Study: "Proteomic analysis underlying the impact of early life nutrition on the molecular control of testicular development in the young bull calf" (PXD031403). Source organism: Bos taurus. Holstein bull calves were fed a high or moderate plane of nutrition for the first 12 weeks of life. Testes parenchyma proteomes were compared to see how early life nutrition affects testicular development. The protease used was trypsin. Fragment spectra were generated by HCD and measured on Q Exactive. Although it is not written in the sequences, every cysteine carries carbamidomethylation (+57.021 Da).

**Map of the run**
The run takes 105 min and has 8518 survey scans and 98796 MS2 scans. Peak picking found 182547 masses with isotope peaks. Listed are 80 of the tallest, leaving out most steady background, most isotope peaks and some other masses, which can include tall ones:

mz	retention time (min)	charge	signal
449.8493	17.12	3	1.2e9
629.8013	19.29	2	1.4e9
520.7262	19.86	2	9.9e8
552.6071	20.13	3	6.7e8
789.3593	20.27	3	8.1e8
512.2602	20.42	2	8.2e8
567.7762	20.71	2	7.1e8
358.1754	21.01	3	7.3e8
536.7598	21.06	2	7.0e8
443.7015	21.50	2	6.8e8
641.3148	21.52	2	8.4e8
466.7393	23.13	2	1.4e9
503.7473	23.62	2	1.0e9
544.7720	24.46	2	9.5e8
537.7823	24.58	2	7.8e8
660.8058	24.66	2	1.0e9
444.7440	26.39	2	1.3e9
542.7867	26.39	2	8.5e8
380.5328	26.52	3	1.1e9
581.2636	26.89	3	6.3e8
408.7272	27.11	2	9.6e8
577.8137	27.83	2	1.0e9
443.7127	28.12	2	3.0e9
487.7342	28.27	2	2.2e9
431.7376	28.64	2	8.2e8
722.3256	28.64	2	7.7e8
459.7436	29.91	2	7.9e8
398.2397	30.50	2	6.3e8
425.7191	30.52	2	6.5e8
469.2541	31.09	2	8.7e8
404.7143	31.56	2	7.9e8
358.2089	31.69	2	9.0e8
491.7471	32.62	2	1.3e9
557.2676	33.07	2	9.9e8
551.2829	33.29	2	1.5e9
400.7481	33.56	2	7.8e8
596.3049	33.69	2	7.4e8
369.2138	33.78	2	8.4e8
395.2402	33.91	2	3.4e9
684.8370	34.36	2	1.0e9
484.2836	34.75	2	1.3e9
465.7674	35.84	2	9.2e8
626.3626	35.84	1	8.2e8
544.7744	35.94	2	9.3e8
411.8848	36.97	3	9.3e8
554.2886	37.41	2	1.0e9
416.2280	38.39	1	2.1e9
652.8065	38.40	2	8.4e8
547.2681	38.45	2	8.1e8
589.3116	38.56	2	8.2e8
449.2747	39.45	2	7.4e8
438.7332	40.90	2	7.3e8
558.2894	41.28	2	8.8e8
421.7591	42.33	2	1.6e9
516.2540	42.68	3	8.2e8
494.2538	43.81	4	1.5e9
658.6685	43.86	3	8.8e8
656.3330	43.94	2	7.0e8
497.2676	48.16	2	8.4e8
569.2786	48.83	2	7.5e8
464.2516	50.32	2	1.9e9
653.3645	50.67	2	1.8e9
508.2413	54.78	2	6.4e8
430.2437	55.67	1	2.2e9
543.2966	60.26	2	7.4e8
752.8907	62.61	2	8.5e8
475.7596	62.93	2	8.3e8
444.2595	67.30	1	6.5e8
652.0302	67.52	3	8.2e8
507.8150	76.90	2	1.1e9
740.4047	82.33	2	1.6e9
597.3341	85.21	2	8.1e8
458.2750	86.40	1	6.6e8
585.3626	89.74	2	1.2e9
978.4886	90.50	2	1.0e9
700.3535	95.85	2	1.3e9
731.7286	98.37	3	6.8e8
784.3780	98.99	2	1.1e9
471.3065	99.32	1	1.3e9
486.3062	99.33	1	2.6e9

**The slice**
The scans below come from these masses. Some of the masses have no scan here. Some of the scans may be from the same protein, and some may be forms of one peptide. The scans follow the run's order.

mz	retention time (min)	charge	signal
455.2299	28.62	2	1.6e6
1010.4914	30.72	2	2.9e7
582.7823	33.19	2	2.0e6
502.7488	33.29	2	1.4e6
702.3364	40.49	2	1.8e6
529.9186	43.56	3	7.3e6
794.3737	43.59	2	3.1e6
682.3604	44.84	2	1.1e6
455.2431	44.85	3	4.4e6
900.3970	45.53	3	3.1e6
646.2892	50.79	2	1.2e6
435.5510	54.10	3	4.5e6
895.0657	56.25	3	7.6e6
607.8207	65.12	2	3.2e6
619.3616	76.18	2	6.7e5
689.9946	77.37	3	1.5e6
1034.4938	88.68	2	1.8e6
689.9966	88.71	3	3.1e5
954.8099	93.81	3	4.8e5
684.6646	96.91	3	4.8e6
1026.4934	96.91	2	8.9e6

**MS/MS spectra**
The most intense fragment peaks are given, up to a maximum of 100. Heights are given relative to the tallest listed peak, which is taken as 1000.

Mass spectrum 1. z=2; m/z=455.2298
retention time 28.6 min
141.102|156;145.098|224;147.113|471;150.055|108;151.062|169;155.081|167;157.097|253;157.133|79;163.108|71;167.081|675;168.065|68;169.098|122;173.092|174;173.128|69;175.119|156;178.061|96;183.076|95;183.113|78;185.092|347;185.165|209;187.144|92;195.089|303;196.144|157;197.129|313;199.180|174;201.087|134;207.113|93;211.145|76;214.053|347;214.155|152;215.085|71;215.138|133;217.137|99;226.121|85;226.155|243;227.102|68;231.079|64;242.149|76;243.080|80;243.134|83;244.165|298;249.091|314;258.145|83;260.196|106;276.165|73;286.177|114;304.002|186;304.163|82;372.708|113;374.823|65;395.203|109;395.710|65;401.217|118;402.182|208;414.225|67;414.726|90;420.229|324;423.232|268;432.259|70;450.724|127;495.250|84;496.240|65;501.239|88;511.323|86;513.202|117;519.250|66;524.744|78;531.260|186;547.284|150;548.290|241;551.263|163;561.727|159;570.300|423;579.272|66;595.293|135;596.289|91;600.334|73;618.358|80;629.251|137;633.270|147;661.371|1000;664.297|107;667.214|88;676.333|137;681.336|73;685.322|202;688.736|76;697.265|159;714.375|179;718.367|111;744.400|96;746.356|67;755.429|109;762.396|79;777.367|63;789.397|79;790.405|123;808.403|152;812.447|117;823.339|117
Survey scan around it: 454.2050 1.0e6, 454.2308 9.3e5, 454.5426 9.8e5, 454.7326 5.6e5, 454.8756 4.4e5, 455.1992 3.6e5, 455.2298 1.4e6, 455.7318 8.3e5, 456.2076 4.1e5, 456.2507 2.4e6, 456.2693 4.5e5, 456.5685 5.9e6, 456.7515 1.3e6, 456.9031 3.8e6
Candidate: TM[+15.9949]LQCLK
Probability correct: 99%
From: Golgi apparatus protein 1 (GLG1, A0AAA9SE43)
Fragment matches: 147.11 is y1, 185.09 is b2-CH4SO, 231.08 is b2-H2O, 249.09 is b2, 260.20 is y2, 420.23 is y3, 423.23 is p-CH4SO²⁺, 531.26 is y4-NH3, 548.29 is y4, 661.37 is y5, 808.40 is y6

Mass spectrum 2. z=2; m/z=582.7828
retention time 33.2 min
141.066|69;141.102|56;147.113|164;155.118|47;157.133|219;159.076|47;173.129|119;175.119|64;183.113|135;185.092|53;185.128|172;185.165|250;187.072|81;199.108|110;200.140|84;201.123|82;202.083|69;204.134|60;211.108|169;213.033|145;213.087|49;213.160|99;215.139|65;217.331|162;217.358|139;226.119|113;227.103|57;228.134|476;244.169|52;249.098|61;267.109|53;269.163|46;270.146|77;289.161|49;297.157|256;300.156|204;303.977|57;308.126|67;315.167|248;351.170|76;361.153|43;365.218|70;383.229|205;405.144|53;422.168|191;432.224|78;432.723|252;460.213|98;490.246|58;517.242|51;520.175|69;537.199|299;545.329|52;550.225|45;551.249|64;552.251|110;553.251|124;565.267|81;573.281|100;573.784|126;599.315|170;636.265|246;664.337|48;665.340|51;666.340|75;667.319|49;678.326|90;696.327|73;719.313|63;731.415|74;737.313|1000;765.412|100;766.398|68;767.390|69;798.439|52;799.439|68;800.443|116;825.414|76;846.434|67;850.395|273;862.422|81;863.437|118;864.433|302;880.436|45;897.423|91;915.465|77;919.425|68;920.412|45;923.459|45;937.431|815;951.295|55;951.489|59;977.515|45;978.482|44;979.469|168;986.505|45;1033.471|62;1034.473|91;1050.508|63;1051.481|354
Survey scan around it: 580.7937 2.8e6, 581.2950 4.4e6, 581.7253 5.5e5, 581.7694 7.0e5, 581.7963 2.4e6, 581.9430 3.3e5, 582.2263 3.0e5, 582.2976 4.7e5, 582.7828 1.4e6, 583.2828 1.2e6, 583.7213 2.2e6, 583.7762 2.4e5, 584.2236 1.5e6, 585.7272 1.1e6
Candidate: INSITVDN[+0.9840]CK
Probability correct: 99%
From: Adenylyl cyclase-associated protein 1 (CAP1, Q3SYV4)
Fragment matches: 147.11 is y1, 173.13 is internal SI-CO, 183.11 is internal SI-H2O, 200.14 is a2, 201.12 is internal SI, 202.08 is internal NS, 211.11 is b2-NH3, 215.14 is internal IT, 228.13 is b2, 297.16 is b3-H2O, 315.17 is b3, 405.14 is y3-NH3, 422.17 is y3, 460.21 is y8-H2O²⁺, 517.24 is y9-H2O²⁺, 520.18 is y4-NH3, 537.20 is y4, 573.78 is p-H2O²⁺, 636.27 is y5, 737.31 is y6, 850.40 is y7, 919.43 is y8-H2O, 920.41 is y8-NH3, 937.43 is y8, 1033.47 is y9-H2O, 1051.48 is y9

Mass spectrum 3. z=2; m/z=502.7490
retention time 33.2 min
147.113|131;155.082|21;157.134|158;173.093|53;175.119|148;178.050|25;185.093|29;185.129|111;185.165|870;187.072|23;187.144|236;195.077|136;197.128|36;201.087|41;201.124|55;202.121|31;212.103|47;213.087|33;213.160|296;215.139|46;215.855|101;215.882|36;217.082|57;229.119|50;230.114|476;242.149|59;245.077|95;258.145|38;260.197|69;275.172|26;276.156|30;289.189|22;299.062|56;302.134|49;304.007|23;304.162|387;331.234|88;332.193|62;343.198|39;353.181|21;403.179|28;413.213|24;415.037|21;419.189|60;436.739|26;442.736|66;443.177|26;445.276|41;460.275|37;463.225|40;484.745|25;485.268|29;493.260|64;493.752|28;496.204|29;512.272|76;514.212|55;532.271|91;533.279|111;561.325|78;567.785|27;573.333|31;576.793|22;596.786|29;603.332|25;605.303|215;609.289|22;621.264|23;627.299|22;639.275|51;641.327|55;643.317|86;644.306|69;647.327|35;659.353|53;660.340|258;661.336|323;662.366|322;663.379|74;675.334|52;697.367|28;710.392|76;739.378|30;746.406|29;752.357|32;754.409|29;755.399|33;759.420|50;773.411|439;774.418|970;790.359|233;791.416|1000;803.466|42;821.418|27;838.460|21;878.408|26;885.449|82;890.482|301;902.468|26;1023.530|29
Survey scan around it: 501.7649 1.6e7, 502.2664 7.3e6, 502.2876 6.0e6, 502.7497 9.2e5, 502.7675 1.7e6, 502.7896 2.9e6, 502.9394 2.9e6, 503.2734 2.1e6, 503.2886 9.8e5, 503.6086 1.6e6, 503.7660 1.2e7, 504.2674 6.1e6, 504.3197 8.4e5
Candidate: no confident match
Some peaks fit a peptide that may have been co-isolated: IVETTEALK, charge 2, m/z 502.29; its peaks: 147.11 is y1, 213.16 is b2, 260.20 is y2, 331.23 is y3, 460.28 is y4, 561.33 is y5, 791.42 is y7, 890.48 is y8

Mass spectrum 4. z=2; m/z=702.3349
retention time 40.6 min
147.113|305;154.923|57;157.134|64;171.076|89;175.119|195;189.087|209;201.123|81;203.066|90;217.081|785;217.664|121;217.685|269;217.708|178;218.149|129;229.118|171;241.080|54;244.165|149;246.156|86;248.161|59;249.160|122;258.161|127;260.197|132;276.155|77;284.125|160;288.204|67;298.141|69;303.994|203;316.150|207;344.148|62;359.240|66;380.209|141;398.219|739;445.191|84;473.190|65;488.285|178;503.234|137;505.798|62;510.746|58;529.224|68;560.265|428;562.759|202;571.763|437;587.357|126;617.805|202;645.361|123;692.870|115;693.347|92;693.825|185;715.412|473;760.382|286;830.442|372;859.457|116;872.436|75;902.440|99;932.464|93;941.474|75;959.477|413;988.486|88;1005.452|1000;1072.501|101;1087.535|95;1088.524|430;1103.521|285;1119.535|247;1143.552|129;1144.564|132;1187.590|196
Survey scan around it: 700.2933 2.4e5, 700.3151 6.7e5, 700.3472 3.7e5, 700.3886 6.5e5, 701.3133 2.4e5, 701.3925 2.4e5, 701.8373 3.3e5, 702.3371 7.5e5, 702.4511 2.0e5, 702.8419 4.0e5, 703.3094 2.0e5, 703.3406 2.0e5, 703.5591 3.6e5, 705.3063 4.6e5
Candidate: SEVEEN[+0.9840]GAVEIAR
Probability correct: 99%
From: cAMP-dependent protein kinase type II-beta regulatory subunit (PRKAR2B, P31322)
Fragment matches: 175.12 is y1, 189.09 is a2, 217.08 is b2, 246.16 is y2, 298.14 is b3-H2O, 316.15 is b3, 359.24 is y3, 445.19 is b4, 473.19 is internal VEEN[+0.9840], 488.29 is y4, 587.36 is y5, 693.83 is p-NH3²⁺, 715.41 is y7, 830.44 is y8, 941.47 is y9-H2O, 959.48 is y9, 1088.52 is y10, 1187.59 is y11

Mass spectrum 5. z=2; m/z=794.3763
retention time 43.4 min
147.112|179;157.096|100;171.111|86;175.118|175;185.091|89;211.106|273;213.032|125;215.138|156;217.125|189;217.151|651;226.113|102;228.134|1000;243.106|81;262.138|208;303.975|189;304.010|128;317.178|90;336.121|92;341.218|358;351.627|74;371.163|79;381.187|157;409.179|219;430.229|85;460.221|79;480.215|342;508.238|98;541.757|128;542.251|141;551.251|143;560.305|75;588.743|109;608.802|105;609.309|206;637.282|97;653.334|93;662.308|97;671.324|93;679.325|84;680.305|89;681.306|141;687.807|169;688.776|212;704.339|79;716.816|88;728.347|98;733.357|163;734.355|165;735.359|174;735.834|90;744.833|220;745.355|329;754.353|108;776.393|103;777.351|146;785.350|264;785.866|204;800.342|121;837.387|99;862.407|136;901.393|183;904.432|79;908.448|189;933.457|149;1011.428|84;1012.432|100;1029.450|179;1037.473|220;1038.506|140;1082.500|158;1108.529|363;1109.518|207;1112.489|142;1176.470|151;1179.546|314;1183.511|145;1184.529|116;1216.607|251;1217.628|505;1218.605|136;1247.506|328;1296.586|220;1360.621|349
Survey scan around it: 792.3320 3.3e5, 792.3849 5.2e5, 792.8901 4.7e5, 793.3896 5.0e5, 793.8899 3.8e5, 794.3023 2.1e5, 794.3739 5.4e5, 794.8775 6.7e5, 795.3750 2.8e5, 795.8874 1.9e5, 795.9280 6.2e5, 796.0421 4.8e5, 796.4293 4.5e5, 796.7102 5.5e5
Candidate: VQLAM[+15.9949]QTYEM[+15.9949]VDK
Probability correct: 99%
From: Inhibitor of growth protein 4 (ING4, Q3T095)
Fragment matches: 147.11 is y1, 211.11 is b2-NH3, 228.13 is b2, 262.14 is y2, 341.22 is b3, 460.22 is internal QLAM[+15.9949], 508.24 is y4, 542.25 is b5-NH3, 588.74 is y9²⁺, 637.28 is y5, 735.83 is y12-H2O²⁺, 744.83 is y12²⁺, 785.35 is p-H2O²⁺, 785.87 is p-NH3²⁺, 800.34 is y6, 901.39 is y7, 933.46 is b8-H2O, 1011.43 is y8-H2O, 1012.43 is y8-NH3, 1029.45 is y8, 1112.49 is y9-CH4SO, 1176.47 is y9, 1247.51 is y10, 1360.62 is y11

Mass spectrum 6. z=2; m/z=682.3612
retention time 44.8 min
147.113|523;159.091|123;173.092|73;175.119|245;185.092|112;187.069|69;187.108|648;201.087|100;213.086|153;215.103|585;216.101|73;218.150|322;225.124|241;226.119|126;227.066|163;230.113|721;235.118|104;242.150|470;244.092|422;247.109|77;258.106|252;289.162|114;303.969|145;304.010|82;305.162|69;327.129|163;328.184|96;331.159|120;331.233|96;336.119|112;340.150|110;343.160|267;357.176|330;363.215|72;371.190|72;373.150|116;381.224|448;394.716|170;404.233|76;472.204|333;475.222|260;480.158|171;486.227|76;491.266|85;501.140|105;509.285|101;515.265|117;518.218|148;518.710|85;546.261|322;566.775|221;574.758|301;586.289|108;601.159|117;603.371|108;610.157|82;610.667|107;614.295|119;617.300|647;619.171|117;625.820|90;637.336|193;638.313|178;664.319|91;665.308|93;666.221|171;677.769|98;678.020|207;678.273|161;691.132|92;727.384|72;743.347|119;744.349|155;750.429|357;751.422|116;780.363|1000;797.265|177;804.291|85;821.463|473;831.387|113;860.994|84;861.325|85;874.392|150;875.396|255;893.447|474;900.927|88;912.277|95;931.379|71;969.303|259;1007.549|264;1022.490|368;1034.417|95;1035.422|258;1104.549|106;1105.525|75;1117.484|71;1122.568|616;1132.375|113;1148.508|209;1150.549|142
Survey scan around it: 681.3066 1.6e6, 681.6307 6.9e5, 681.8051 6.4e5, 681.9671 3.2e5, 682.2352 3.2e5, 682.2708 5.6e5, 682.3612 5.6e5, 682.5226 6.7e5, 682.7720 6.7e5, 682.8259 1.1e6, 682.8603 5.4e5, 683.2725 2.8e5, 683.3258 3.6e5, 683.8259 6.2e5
Candidate: LQDWALQQPHK
Probability correct: 99%
From: Guanidinoacetate N-methyltransferase (GAMT, Q2TBQ3)
Fragment matches: 147.11 is y1, 159.09 is immonium W, 225.12 is b2-NH3, 242.15 is b2, 340.15 is b3-NH3, 357.18 is b3, 363.22 is y3-H2O, 373.15 is internal DWA, 381.22 is y3, 509.29 is y4, 614.30 is b5, 617.30 is y10-NH3²⁺, 625.82 is y10²⁺, 637.34 is y5, 727.38 is b6, 750.43 is y6, 821.46 is y7, 1007.55 is y8, 1104.55 is y9-H2O, 1105.53 is y9-NH3, 1122.57 is y9
Further peaks fit a co-eluting peptide: DVQELYAAGENR, charge 2, m/z 682.83; its peaks: 175.12 is y1, 215.10 is b2, 289.16 is y2, 343.16 is b3, 472.20 is b4, 546.26 is y5, 780.36 is y7, 893.45 is y8, 1022.49 is y9, 1150.55 is y10

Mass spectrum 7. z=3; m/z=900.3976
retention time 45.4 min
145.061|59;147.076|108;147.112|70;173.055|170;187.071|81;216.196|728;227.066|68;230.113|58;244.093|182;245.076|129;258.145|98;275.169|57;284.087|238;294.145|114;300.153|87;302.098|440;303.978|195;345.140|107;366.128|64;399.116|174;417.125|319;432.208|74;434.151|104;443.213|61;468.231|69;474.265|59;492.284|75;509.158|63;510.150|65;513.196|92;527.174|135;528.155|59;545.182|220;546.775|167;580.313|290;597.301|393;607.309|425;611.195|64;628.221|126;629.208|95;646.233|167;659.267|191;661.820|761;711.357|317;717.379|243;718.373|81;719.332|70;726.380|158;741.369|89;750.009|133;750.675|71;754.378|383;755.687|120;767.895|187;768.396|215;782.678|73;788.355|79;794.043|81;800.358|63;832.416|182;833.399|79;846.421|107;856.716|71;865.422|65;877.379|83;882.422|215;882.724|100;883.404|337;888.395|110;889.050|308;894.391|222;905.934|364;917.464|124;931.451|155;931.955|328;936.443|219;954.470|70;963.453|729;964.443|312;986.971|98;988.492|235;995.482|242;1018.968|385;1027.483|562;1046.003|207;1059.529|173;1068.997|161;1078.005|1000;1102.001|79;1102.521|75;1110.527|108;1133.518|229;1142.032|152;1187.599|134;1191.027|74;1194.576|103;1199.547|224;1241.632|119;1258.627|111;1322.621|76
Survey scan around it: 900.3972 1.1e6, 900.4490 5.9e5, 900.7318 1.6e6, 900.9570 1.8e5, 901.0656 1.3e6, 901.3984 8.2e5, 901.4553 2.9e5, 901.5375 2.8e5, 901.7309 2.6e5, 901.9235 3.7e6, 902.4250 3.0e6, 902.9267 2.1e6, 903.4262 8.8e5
Candidate: DGEDQTQDM[+15.9949]ELVETRPSGDGTFQK
Probability correct: 99%
From: MHC class I antigen (Man1, O77975)
Fragment matches: 145.06 is a2, 147.11 is y1, 173.06 is b2, 187.07 is internal GE, 227.07 is internal ED-H2O, 230.11 is internal QT, 244.09 is internal DQ, 245.08 is internal ED, 258.15 is y2-NH3, 275.17 is y2, 284.09 is b3-H2O, 302.10 is b3, 345.14 is internal DQT, 399.12 is b4-H2O, 417.13 is b4, 527.17 is b5-H2O, 528.16 is b5-NH3, 545.18 is b5, 546.78 is y10²⁺, 580.31 is y5, 597.30 is y11²⁺, 628.22 is b6-H2O, 629.21 is b6-NH3, 646.23 is b6, 661.82 is y12²⁺, 711.36 is y13²⁺, 767.90 is y14²⁺, 768.40 is y14²⁺ M+1, 832.42 is y15²⁺, 894.39 is p-H2O³⁺, 905.93 is y16²⁺, 931.45 is y17-CH4SO²⁺, 931.96 is y17-CH4SO²⁺ M+1, 936.44 is y9, 963.45 is y17²⁺, 995.48 is y18-CH4SO²⁺, 1018.97 is y18-NH3²⁺, 1027.48 is y18²⁺, 1046.00 is y19-CH4SO²⁺, 1069.00 is y19-H2O²⁺, 1078.01 is y19²⁺, 1133.52 is y20-NH3²⁺, 1142.03 is y20²⁺, 1191.03 is y21-NH3²⁺, 1199.55 is y21²⁺, 1322.62 is y12

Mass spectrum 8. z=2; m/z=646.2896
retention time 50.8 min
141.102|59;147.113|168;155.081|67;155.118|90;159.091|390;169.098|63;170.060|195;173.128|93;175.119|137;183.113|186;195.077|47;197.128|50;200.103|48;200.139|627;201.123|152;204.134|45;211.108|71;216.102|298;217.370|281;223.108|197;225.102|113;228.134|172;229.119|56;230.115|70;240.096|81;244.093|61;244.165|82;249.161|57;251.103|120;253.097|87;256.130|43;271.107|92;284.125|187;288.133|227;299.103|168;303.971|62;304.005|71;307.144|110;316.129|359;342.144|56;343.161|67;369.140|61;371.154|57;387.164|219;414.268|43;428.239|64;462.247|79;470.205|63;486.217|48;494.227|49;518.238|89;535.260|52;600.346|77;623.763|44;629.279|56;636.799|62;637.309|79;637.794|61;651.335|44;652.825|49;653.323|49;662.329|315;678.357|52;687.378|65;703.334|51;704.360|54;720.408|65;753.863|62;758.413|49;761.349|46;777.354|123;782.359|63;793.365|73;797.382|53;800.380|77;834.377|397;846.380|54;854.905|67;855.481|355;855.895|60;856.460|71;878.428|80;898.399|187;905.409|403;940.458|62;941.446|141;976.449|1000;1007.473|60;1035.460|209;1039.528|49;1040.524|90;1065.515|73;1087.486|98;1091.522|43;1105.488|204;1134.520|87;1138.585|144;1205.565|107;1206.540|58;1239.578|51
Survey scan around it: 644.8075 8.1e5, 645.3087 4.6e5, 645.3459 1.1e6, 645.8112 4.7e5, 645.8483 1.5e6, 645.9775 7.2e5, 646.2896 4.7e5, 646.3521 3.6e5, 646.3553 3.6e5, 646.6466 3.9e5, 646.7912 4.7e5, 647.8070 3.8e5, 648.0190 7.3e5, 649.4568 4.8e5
Candidate: WEAAGDAETWR
Probability correct: 99%
From: MHC class I antigen (Man1, O77975)
Fragment matches: 159.09 is immonium W, 175.12 is y1, 200.10 is internal AAG, 244.09 is internal AGD, 288.13 is a2, 316.13 is b2, 387.16 is b3, 462.25 is y3, 662.33 is y5, 777.35 is y6, 834.38 is y7, 905.41 is y8, 976.45 is y9, 1087.49 is y10-H2O, 1105.49 is y10

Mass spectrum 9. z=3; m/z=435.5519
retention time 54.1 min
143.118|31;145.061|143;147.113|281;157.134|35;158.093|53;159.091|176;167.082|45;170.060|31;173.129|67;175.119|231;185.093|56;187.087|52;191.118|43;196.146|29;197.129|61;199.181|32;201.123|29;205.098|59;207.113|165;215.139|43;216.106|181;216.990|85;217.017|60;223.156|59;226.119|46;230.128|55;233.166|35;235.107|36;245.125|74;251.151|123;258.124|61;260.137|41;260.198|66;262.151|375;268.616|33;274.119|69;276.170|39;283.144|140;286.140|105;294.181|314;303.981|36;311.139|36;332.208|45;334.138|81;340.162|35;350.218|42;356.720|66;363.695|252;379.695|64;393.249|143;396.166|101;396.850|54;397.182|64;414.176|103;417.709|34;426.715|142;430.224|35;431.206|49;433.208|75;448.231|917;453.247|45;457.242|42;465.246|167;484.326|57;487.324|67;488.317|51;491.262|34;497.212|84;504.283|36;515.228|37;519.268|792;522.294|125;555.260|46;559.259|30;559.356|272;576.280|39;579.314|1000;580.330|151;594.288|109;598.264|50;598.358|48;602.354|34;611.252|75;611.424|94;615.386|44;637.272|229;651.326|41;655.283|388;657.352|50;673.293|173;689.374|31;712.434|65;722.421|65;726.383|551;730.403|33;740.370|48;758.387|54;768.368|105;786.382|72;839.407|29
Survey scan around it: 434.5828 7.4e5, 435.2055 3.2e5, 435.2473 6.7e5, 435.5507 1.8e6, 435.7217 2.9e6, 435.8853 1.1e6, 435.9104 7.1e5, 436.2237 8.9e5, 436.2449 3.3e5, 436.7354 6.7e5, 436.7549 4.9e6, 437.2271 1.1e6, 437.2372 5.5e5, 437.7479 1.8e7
Candidate: EFHTTGLAWSR
Probability correct: 99%
From: Adenylyl cyclase-associated protein 1 (CAP1, Q3SYV4)
Fragment matches: 158.09 is y1-NH3, 159.09 is immonium W, 175.12 is y1, 216.11 is y3-NH3²⁺, 245.13 is y2-NH3, 260.14 is y4²⁺, 262.15 is y2, 340.16 is internal HTT, 396.17 is b3-H2O, 397.18 is internal HTTG, 414.18 is b3, 430.22 is y3-H2O, 431.21 is y3-NH3, 448.23 is y3, 497.21 is b4-H2O, 515.23 is b4, 519.27 is y4, 598.26 is b5-H2O, 655.28 is b6-H2O, 673.29 is b6, 689.37 is y6, 758.39 is a7, 768.37 is b7-H2O, 786.38 is b7, 839.41 is b8-H2O

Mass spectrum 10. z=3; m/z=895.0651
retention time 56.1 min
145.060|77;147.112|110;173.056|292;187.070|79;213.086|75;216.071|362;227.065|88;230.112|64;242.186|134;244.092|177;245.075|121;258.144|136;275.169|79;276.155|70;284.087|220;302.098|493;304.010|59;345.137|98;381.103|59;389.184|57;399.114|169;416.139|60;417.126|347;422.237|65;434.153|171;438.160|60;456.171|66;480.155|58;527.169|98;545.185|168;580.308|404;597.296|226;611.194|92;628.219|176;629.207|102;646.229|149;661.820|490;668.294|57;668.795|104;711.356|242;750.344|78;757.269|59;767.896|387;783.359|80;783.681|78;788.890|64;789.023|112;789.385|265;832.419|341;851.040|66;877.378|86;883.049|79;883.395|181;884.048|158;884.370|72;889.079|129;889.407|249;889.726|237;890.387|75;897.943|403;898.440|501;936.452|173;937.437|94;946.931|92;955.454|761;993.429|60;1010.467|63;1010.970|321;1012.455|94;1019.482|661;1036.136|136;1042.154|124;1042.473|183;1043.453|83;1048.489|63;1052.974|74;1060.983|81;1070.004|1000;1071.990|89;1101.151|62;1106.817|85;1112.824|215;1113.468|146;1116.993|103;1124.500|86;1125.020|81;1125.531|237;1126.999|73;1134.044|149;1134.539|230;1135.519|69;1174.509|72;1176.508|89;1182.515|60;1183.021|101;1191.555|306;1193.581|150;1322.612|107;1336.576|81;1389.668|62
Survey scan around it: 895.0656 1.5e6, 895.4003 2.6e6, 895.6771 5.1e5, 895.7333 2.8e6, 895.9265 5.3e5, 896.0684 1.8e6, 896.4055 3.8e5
Relative to scan 7, the neutral mass is about 16.00 Da lighter. Shared peaks include scan 7's y5, y9, y11²⁺, y12, y12²⁺, y13²⁺, y14²⁺ and y15²⁺. Shifted by that mass, divided by the ion's charge: that scan's y16²⁺ to 897.94, y17²⁺ to 955.45, y18²⁺ to 1019.48, y19²⁺ to 1070.00, y20²⁺ to 1134.04.
Candidate: DGEDQTQDMELVETRPSGDGTFQK
Probability correct: 99%
From: MHC class I antigen (Man1, O77975)
Fragment matches: 145.06 is a2, 147.11 is y1, 173.06 is b2, 187.07 is internal GE, 227.07 is internal ED-H2O, 230.11 is internal QT, 244.09 is internal DQ, 245.08 is internal ED, 258.14 is y2-NH3, 275.17 is y2, 284.09 is b3-H2O, 302.10 is b3, 399.11 is b4-H2O, 417.13 is b4, 422.24 is y3, 527.17 is b5-H2O, 545.19 is b5, 580.31 is y5, 597.30 is y11²⁺, 628.22 is b6-H2O, 629.21 is b6-NH3, 646.23 is b6, 661.82 is y12²⁺, 711.36 is y13²⁺, 757.27 is b7-NH3, 767.90 is y14²⁺, 832.42 is y15²⁺, 897.94 is y16²⁺, 898.44 is y16²⁺ M+1, 936.45 is y9, 946.93 is y17-NH3²⁺, 955.45 is y17²⁺, 1010.47 is y18-H2O²⁺, 1010.97 is y18-NH3²⁺, 1019.48 is y18²⁺, 1043.45 is b19-H2O²⁺, 1060.98 is y19-H2O²⁺, 1070.00 is y19²⁺, 1125.02 is y20-H2O²⁺, 1125.53 is y20-NH3²⁺, 1134.04 is y20²⁺, 1134.54 is y20²⁺ M+1, 1183.02 is y21-NH3²⁺, 1191.56 is y21²⁺, 1193.58 is y11, 1322.61 is y12

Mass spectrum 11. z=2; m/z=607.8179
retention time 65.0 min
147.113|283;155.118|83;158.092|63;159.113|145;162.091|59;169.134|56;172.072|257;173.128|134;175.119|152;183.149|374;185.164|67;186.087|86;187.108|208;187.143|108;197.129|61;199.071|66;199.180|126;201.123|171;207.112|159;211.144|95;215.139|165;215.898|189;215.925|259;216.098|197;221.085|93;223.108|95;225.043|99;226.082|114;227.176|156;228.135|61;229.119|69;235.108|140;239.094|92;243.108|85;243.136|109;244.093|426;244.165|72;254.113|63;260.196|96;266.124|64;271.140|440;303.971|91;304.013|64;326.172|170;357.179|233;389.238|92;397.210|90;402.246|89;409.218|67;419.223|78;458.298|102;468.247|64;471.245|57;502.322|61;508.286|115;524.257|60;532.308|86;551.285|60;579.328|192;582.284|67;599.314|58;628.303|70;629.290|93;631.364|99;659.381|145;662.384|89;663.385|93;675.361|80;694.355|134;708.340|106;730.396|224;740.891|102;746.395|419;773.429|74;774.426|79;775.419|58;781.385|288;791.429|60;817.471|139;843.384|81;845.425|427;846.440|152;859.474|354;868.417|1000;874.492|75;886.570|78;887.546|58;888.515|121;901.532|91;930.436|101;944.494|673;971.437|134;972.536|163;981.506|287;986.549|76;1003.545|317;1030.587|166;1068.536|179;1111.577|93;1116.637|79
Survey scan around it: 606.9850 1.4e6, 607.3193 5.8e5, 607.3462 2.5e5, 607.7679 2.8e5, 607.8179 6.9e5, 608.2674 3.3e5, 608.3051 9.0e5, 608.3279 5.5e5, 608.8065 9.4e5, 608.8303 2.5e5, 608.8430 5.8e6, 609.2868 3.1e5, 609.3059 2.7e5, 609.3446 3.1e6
Candidate: NGVVDAWAGVAR
Probability correct: 99%
From: SPN protein (SPN, F6RKW3)
Fragment matches: 158.09 is y1-NH3, 172.07 is b2, 175.12 is y1, 254.11 is b3-NH3, 271.14 is b3, 402.25 is y4, 730.40 is y7, 845.43 is y8, 944.49 is y9

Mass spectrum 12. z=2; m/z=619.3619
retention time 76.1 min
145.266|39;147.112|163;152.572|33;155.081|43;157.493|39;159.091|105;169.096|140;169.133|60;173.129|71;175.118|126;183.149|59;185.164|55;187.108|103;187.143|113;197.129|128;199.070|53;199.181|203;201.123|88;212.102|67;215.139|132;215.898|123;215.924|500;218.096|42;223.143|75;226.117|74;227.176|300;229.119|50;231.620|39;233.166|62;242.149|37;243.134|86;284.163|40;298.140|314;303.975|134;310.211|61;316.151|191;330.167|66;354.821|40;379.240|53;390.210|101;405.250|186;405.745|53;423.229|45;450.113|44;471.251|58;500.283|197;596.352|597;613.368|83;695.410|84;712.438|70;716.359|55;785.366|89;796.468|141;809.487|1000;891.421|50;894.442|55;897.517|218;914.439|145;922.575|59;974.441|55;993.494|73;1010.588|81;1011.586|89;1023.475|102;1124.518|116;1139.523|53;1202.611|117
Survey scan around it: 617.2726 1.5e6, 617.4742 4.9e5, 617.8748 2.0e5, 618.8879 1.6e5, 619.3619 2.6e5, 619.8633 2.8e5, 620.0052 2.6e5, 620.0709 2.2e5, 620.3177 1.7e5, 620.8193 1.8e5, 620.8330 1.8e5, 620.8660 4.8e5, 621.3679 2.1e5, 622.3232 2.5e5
Candidate: VSELPVIPEVR
Probability correct: 99%
From: Receptor (Chemosensory) transporter protein 4 (RTP4, Q2HJD9)
Fragment matches: 169.10 is b2-H2O, 175.12 is y1, 187.11 is b2, 298.14 is b3-H2O, 310.21 is internal LPV, 316.15 is b3, 330.17 is internal SEL, 405.25 is y7²⁺, 500.28 is y4, 613.37 is y5, 695.41 is y6-NH3, 712.44 is y6, 809.49 is y7, 922.58 is y8

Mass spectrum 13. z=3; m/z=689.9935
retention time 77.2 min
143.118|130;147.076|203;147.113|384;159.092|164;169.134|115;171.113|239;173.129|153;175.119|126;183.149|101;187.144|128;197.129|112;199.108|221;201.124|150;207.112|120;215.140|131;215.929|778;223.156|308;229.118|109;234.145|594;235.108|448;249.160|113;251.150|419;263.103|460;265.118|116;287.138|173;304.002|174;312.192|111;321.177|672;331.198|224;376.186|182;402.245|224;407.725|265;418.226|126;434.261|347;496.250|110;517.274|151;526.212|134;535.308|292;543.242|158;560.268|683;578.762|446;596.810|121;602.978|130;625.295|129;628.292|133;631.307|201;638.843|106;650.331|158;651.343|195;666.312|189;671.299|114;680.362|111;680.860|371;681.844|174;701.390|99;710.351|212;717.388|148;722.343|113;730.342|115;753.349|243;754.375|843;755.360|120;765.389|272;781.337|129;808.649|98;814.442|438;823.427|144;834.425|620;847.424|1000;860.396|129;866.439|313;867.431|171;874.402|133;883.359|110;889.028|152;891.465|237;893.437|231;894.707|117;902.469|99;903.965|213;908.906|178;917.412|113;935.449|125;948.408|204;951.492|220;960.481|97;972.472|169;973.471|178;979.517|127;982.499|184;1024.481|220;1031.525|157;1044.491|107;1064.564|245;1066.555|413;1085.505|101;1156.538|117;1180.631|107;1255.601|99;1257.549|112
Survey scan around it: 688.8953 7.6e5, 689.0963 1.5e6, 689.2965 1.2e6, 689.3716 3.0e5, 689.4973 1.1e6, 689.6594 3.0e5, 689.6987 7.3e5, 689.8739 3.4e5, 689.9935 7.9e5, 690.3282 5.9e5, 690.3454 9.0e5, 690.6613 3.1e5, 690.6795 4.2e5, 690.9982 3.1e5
Candidate: VAPADGFSDLAMQVM[+15.9949]TSPSK
Probability correct: 90%
From: Golgi apparatus protein 1 (GLG1, A0AAA9SE43)
Fragment matches: 143.12 is a2, 147.11 is y1, 171.11 is b2, 234.15 is y2, 331.20 is y3, 418.23 is y4, 666.31 is y6, 765.39 is y7, 893.44 is y8, 960.48 is y9-CH4SO, 973.47 is b10, 1024.48 is y9, 1031.53 is y10-CH4SO, 1044.49 is b11
Further peaks fit a co-eluting peptide: HLNEIDLFHCIDPNDSK, charge 3, m/z 689.66; its peaks: 251.15 is b2, 560.27 is y5, 722.34 is b6, 948.41 is y8, 982.50 is b8

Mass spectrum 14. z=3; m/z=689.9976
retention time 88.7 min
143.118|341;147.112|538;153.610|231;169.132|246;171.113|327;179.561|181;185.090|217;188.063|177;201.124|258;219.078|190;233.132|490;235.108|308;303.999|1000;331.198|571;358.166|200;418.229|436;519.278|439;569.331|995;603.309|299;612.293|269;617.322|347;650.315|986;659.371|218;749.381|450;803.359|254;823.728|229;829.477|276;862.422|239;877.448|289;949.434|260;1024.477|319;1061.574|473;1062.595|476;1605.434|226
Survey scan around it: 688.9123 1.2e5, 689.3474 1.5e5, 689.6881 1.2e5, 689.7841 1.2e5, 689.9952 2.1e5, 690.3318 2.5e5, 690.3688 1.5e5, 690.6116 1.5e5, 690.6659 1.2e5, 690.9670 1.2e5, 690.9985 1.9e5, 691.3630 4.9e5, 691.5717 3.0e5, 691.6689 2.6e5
Same precursor as scan 13, but 11 min later. A modification may sit on another residue here, which would move the fragments between the two sites. Recurring here: scan 13's b2, y1, y3, y4 and y9.
Candidate: VAPADGFSDLAM[+15.9949]QVMTSPSK
Probability correct: 90%
From: Golgi apparatus protein 1 (GLG1, A0AAA9SE43)
Fragment matches: 143.12 is a2, 147.11 is y1, 171.11 is b2, 331.20 is y3, 418.23 is y4, 519.28 is y5, 650.32 is y6, 749.38 is y7, 877.45 is y8, 949.43 is y18²⁺, 1024.48 is y9

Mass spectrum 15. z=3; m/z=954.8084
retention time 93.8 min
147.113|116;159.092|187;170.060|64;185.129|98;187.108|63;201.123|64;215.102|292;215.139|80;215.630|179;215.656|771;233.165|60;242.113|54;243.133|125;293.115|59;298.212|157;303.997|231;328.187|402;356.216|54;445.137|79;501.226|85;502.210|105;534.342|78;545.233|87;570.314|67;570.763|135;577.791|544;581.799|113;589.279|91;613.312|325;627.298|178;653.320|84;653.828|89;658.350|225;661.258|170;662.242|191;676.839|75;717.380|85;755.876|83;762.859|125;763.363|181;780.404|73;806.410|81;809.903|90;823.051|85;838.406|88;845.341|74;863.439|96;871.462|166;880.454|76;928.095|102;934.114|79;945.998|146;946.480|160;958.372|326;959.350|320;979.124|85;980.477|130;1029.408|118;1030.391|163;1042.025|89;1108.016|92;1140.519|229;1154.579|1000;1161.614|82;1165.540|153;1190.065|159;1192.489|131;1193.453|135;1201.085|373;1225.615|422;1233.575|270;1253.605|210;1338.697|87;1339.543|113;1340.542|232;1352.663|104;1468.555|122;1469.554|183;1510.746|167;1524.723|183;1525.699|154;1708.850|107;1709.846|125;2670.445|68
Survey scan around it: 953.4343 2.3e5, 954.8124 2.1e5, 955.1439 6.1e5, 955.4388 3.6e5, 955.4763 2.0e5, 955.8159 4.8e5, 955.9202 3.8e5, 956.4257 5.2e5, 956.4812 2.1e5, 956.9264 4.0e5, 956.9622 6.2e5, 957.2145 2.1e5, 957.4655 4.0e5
Candidate: LALVHDMAECIVGDIAPADNVPREEK
Probability correct: 99%
From: 5'-deoxynucleotidase HDDC2 (HDDC2, Q0P565)
Fragment matches: 147.11 is y1, 185.13 is b2, 298.21 is b3, 534.34 is b5, 570.76 is b10²⁺, 577.79 is y10²⁺, 613.31 is y11²⁺, 627.30 is b11²⁺, 658.35 is y5, 676.84 is b12²⁺, 755.88 is y14²⁺, 762.86 is b14²⁺, 763.36 is b14²⁺ M+1, 780.40 is b7, 871.46 is y7, 980.48 is b9, 1140.52 is b10, 1154.58 is y10, 1225.62 is y11, 1233.58 is y22²⁺, 1253.61 is b11, 1338.70 is y12, 1352.66 is b12, 1510.75 is y14, 1524.72 is b14, 1708.85 is b16, 1709.85 is b16 M+1

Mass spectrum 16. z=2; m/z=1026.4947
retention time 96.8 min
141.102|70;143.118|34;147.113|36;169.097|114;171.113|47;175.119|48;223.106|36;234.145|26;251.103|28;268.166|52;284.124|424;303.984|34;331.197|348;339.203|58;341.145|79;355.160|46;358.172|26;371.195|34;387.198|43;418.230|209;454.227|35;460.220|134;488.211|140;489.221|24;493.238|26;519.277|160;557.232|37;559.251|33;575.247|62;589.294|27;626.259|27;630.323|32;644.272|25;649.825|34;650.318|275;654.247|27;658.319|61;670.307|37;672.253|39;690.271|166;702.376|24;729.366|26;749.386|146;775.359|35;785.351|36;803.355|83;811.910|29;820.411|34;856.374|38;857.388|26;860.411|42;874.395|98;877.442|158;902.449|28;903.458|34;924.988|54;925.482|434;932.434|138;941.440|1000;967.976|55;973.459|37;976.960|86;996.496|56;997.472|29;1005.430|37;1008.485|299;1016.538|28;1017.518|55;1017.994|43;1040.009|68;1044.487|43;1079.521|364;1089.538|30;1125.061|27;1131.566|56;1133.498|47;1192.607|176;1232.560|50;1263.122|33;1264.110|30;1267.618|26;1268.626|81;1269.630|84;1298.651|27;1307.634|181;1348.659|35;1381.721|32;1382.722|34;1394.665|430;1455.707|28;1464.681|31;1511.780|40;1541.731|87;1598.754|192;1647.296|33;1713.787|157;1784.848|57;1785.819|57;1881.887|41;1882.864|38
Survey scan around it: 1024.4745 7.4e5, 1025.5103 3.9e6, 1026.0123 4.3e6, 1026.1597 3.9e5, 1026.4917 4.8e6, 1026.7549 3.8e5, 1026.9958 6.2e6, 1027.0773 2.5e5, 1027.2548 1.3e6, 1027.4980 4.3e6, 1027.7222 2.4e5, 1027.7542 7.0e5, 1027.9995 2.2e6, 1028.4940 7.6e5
Compared with scan 13, the neutral mass is about 15.98 Da lighter. Recurring here: scan 13's b2, b10, y1, y2, y3 and y4. Moved by the same mass: that scan's y6 to 650.32, y8 to 877.44, y9 to 1008.49.
Candidate: VAPADGFSDLAMQVMTSPSK
Probability correct: 99%
From: Golgi apparatus protein 1 (GLG1, A0AAA9SE43)
Fragment matches: 141.10 is internal AP-CO, 143.12 is a2, 147.11 is y1, 169.10 is internal AP, 171.11 is b2, 234.15 is y2, 268.17 is b3, 284.12 is internal PAD, 331.20 is y3, 339.20 is b4, 341.15 is internal PADG, 355.16 is internal APAD, 418.23 is y4, 454.23 is b5, 460.22 is internal QVMT, 488.21 is internal PADGF, 493.24 is b6-H2O, 519.28 is y5, 575.25 is internal PADGFS, 630.32 is a7, 650.32 is y6, 658.32 is b7, 749.39 is y7, 857.39 is y16²⁺, 860.41 is y8-NH3, 877.44 is y8, 932.43 is y18-H2O²⁺, 941.44 is y18²⁺, 973.46 is b10, 976.96 is y19²⁺, 1008.49 is y9, 1079.52 is y10, 1192.61 is y11, 1307.63 is y12, 1394.67 is y13, 1541.73 is y14, 1598.75 is y15, 1713.79 is y16, 1881.89 is y18

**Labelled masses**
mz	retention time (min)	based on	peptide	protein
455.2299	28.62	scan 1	TM[+15.9949]LQCLK	GLG1
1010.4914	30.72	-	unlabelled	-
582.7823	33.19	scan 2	INSITVDN[+0.9840]CK	CAP1
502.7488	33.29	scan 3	unlabelled	-
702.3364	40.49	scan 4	SEVEEN[+0.9840]GAVEIAR	PRKAR2B
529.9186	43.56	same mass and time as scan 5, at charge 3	VQLAM[+15.9949]QTYEM[+15.9949]VDK	ING4
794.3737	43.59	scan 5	VQLAM[+15.9949]QTYEM[+15.9949]VDK	ING4
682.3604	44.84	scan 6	LQDWALQQPHK	GAMT
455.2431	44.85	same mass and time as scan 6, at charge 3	LQDWALQQPHK	GAMT
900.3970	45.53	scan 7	DGEDQTQDM[+15.9949]ELVETRPSGDGTFQK	Man1
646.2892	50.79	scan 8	WEAAGDAETWR	Man1
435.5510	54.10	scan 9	EFHTTGLAWSR	CAP1
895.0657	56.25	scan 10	DGEDQTQDMELVETRPSGDGTFQK	Man1
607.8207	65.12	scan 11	NGVVDAWAGVAR	SPN
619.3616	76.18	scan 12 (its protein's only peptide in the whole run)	VSELPVIPEVR	RTP4 (rests on one peptide)
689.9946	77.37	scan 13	VAPADGFSDLAMQVM[+15.9949]TSPSK	GLG1
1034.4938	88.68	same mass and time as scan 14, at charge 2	VAPADGFSDLAM[+15.9949]QVMTSPSK	GLG1
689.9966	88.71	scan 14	VAPADGFSDLAM[+15.9949]QVMTSPSK	GLG1
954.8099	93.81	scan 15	LALVHDMAECIVGDIAPADNVPREEK	HDDC2
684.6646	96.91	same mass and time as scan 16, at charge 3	VAPADGFSDLAMQVMTSPSK	GLG1
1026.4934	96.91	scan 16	VAPADGFSDLAMQVMTSPSK	GLG1

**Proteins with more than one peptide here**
- Scans 1, 13, 14 and 16: 2 peptides of Golgi apparatus protein 1 (GLG1, A0AAA9SE43). These scans cover residues 933-939 and 1159-1178 of its 1213 residues.
- Scans 2 and 9: 2 peptides of Adenylyl cyclase-associated protein 1 (CAP1, Q3SYV4). These scans cover residues 199-209 and 364-373 of its 472 residues.
- Scans 7, 8 and 10: 2 peptides of MHC class I antigen (Man1, O77975). These scans cover residues 168-178 and 241-264 of its 358 residues.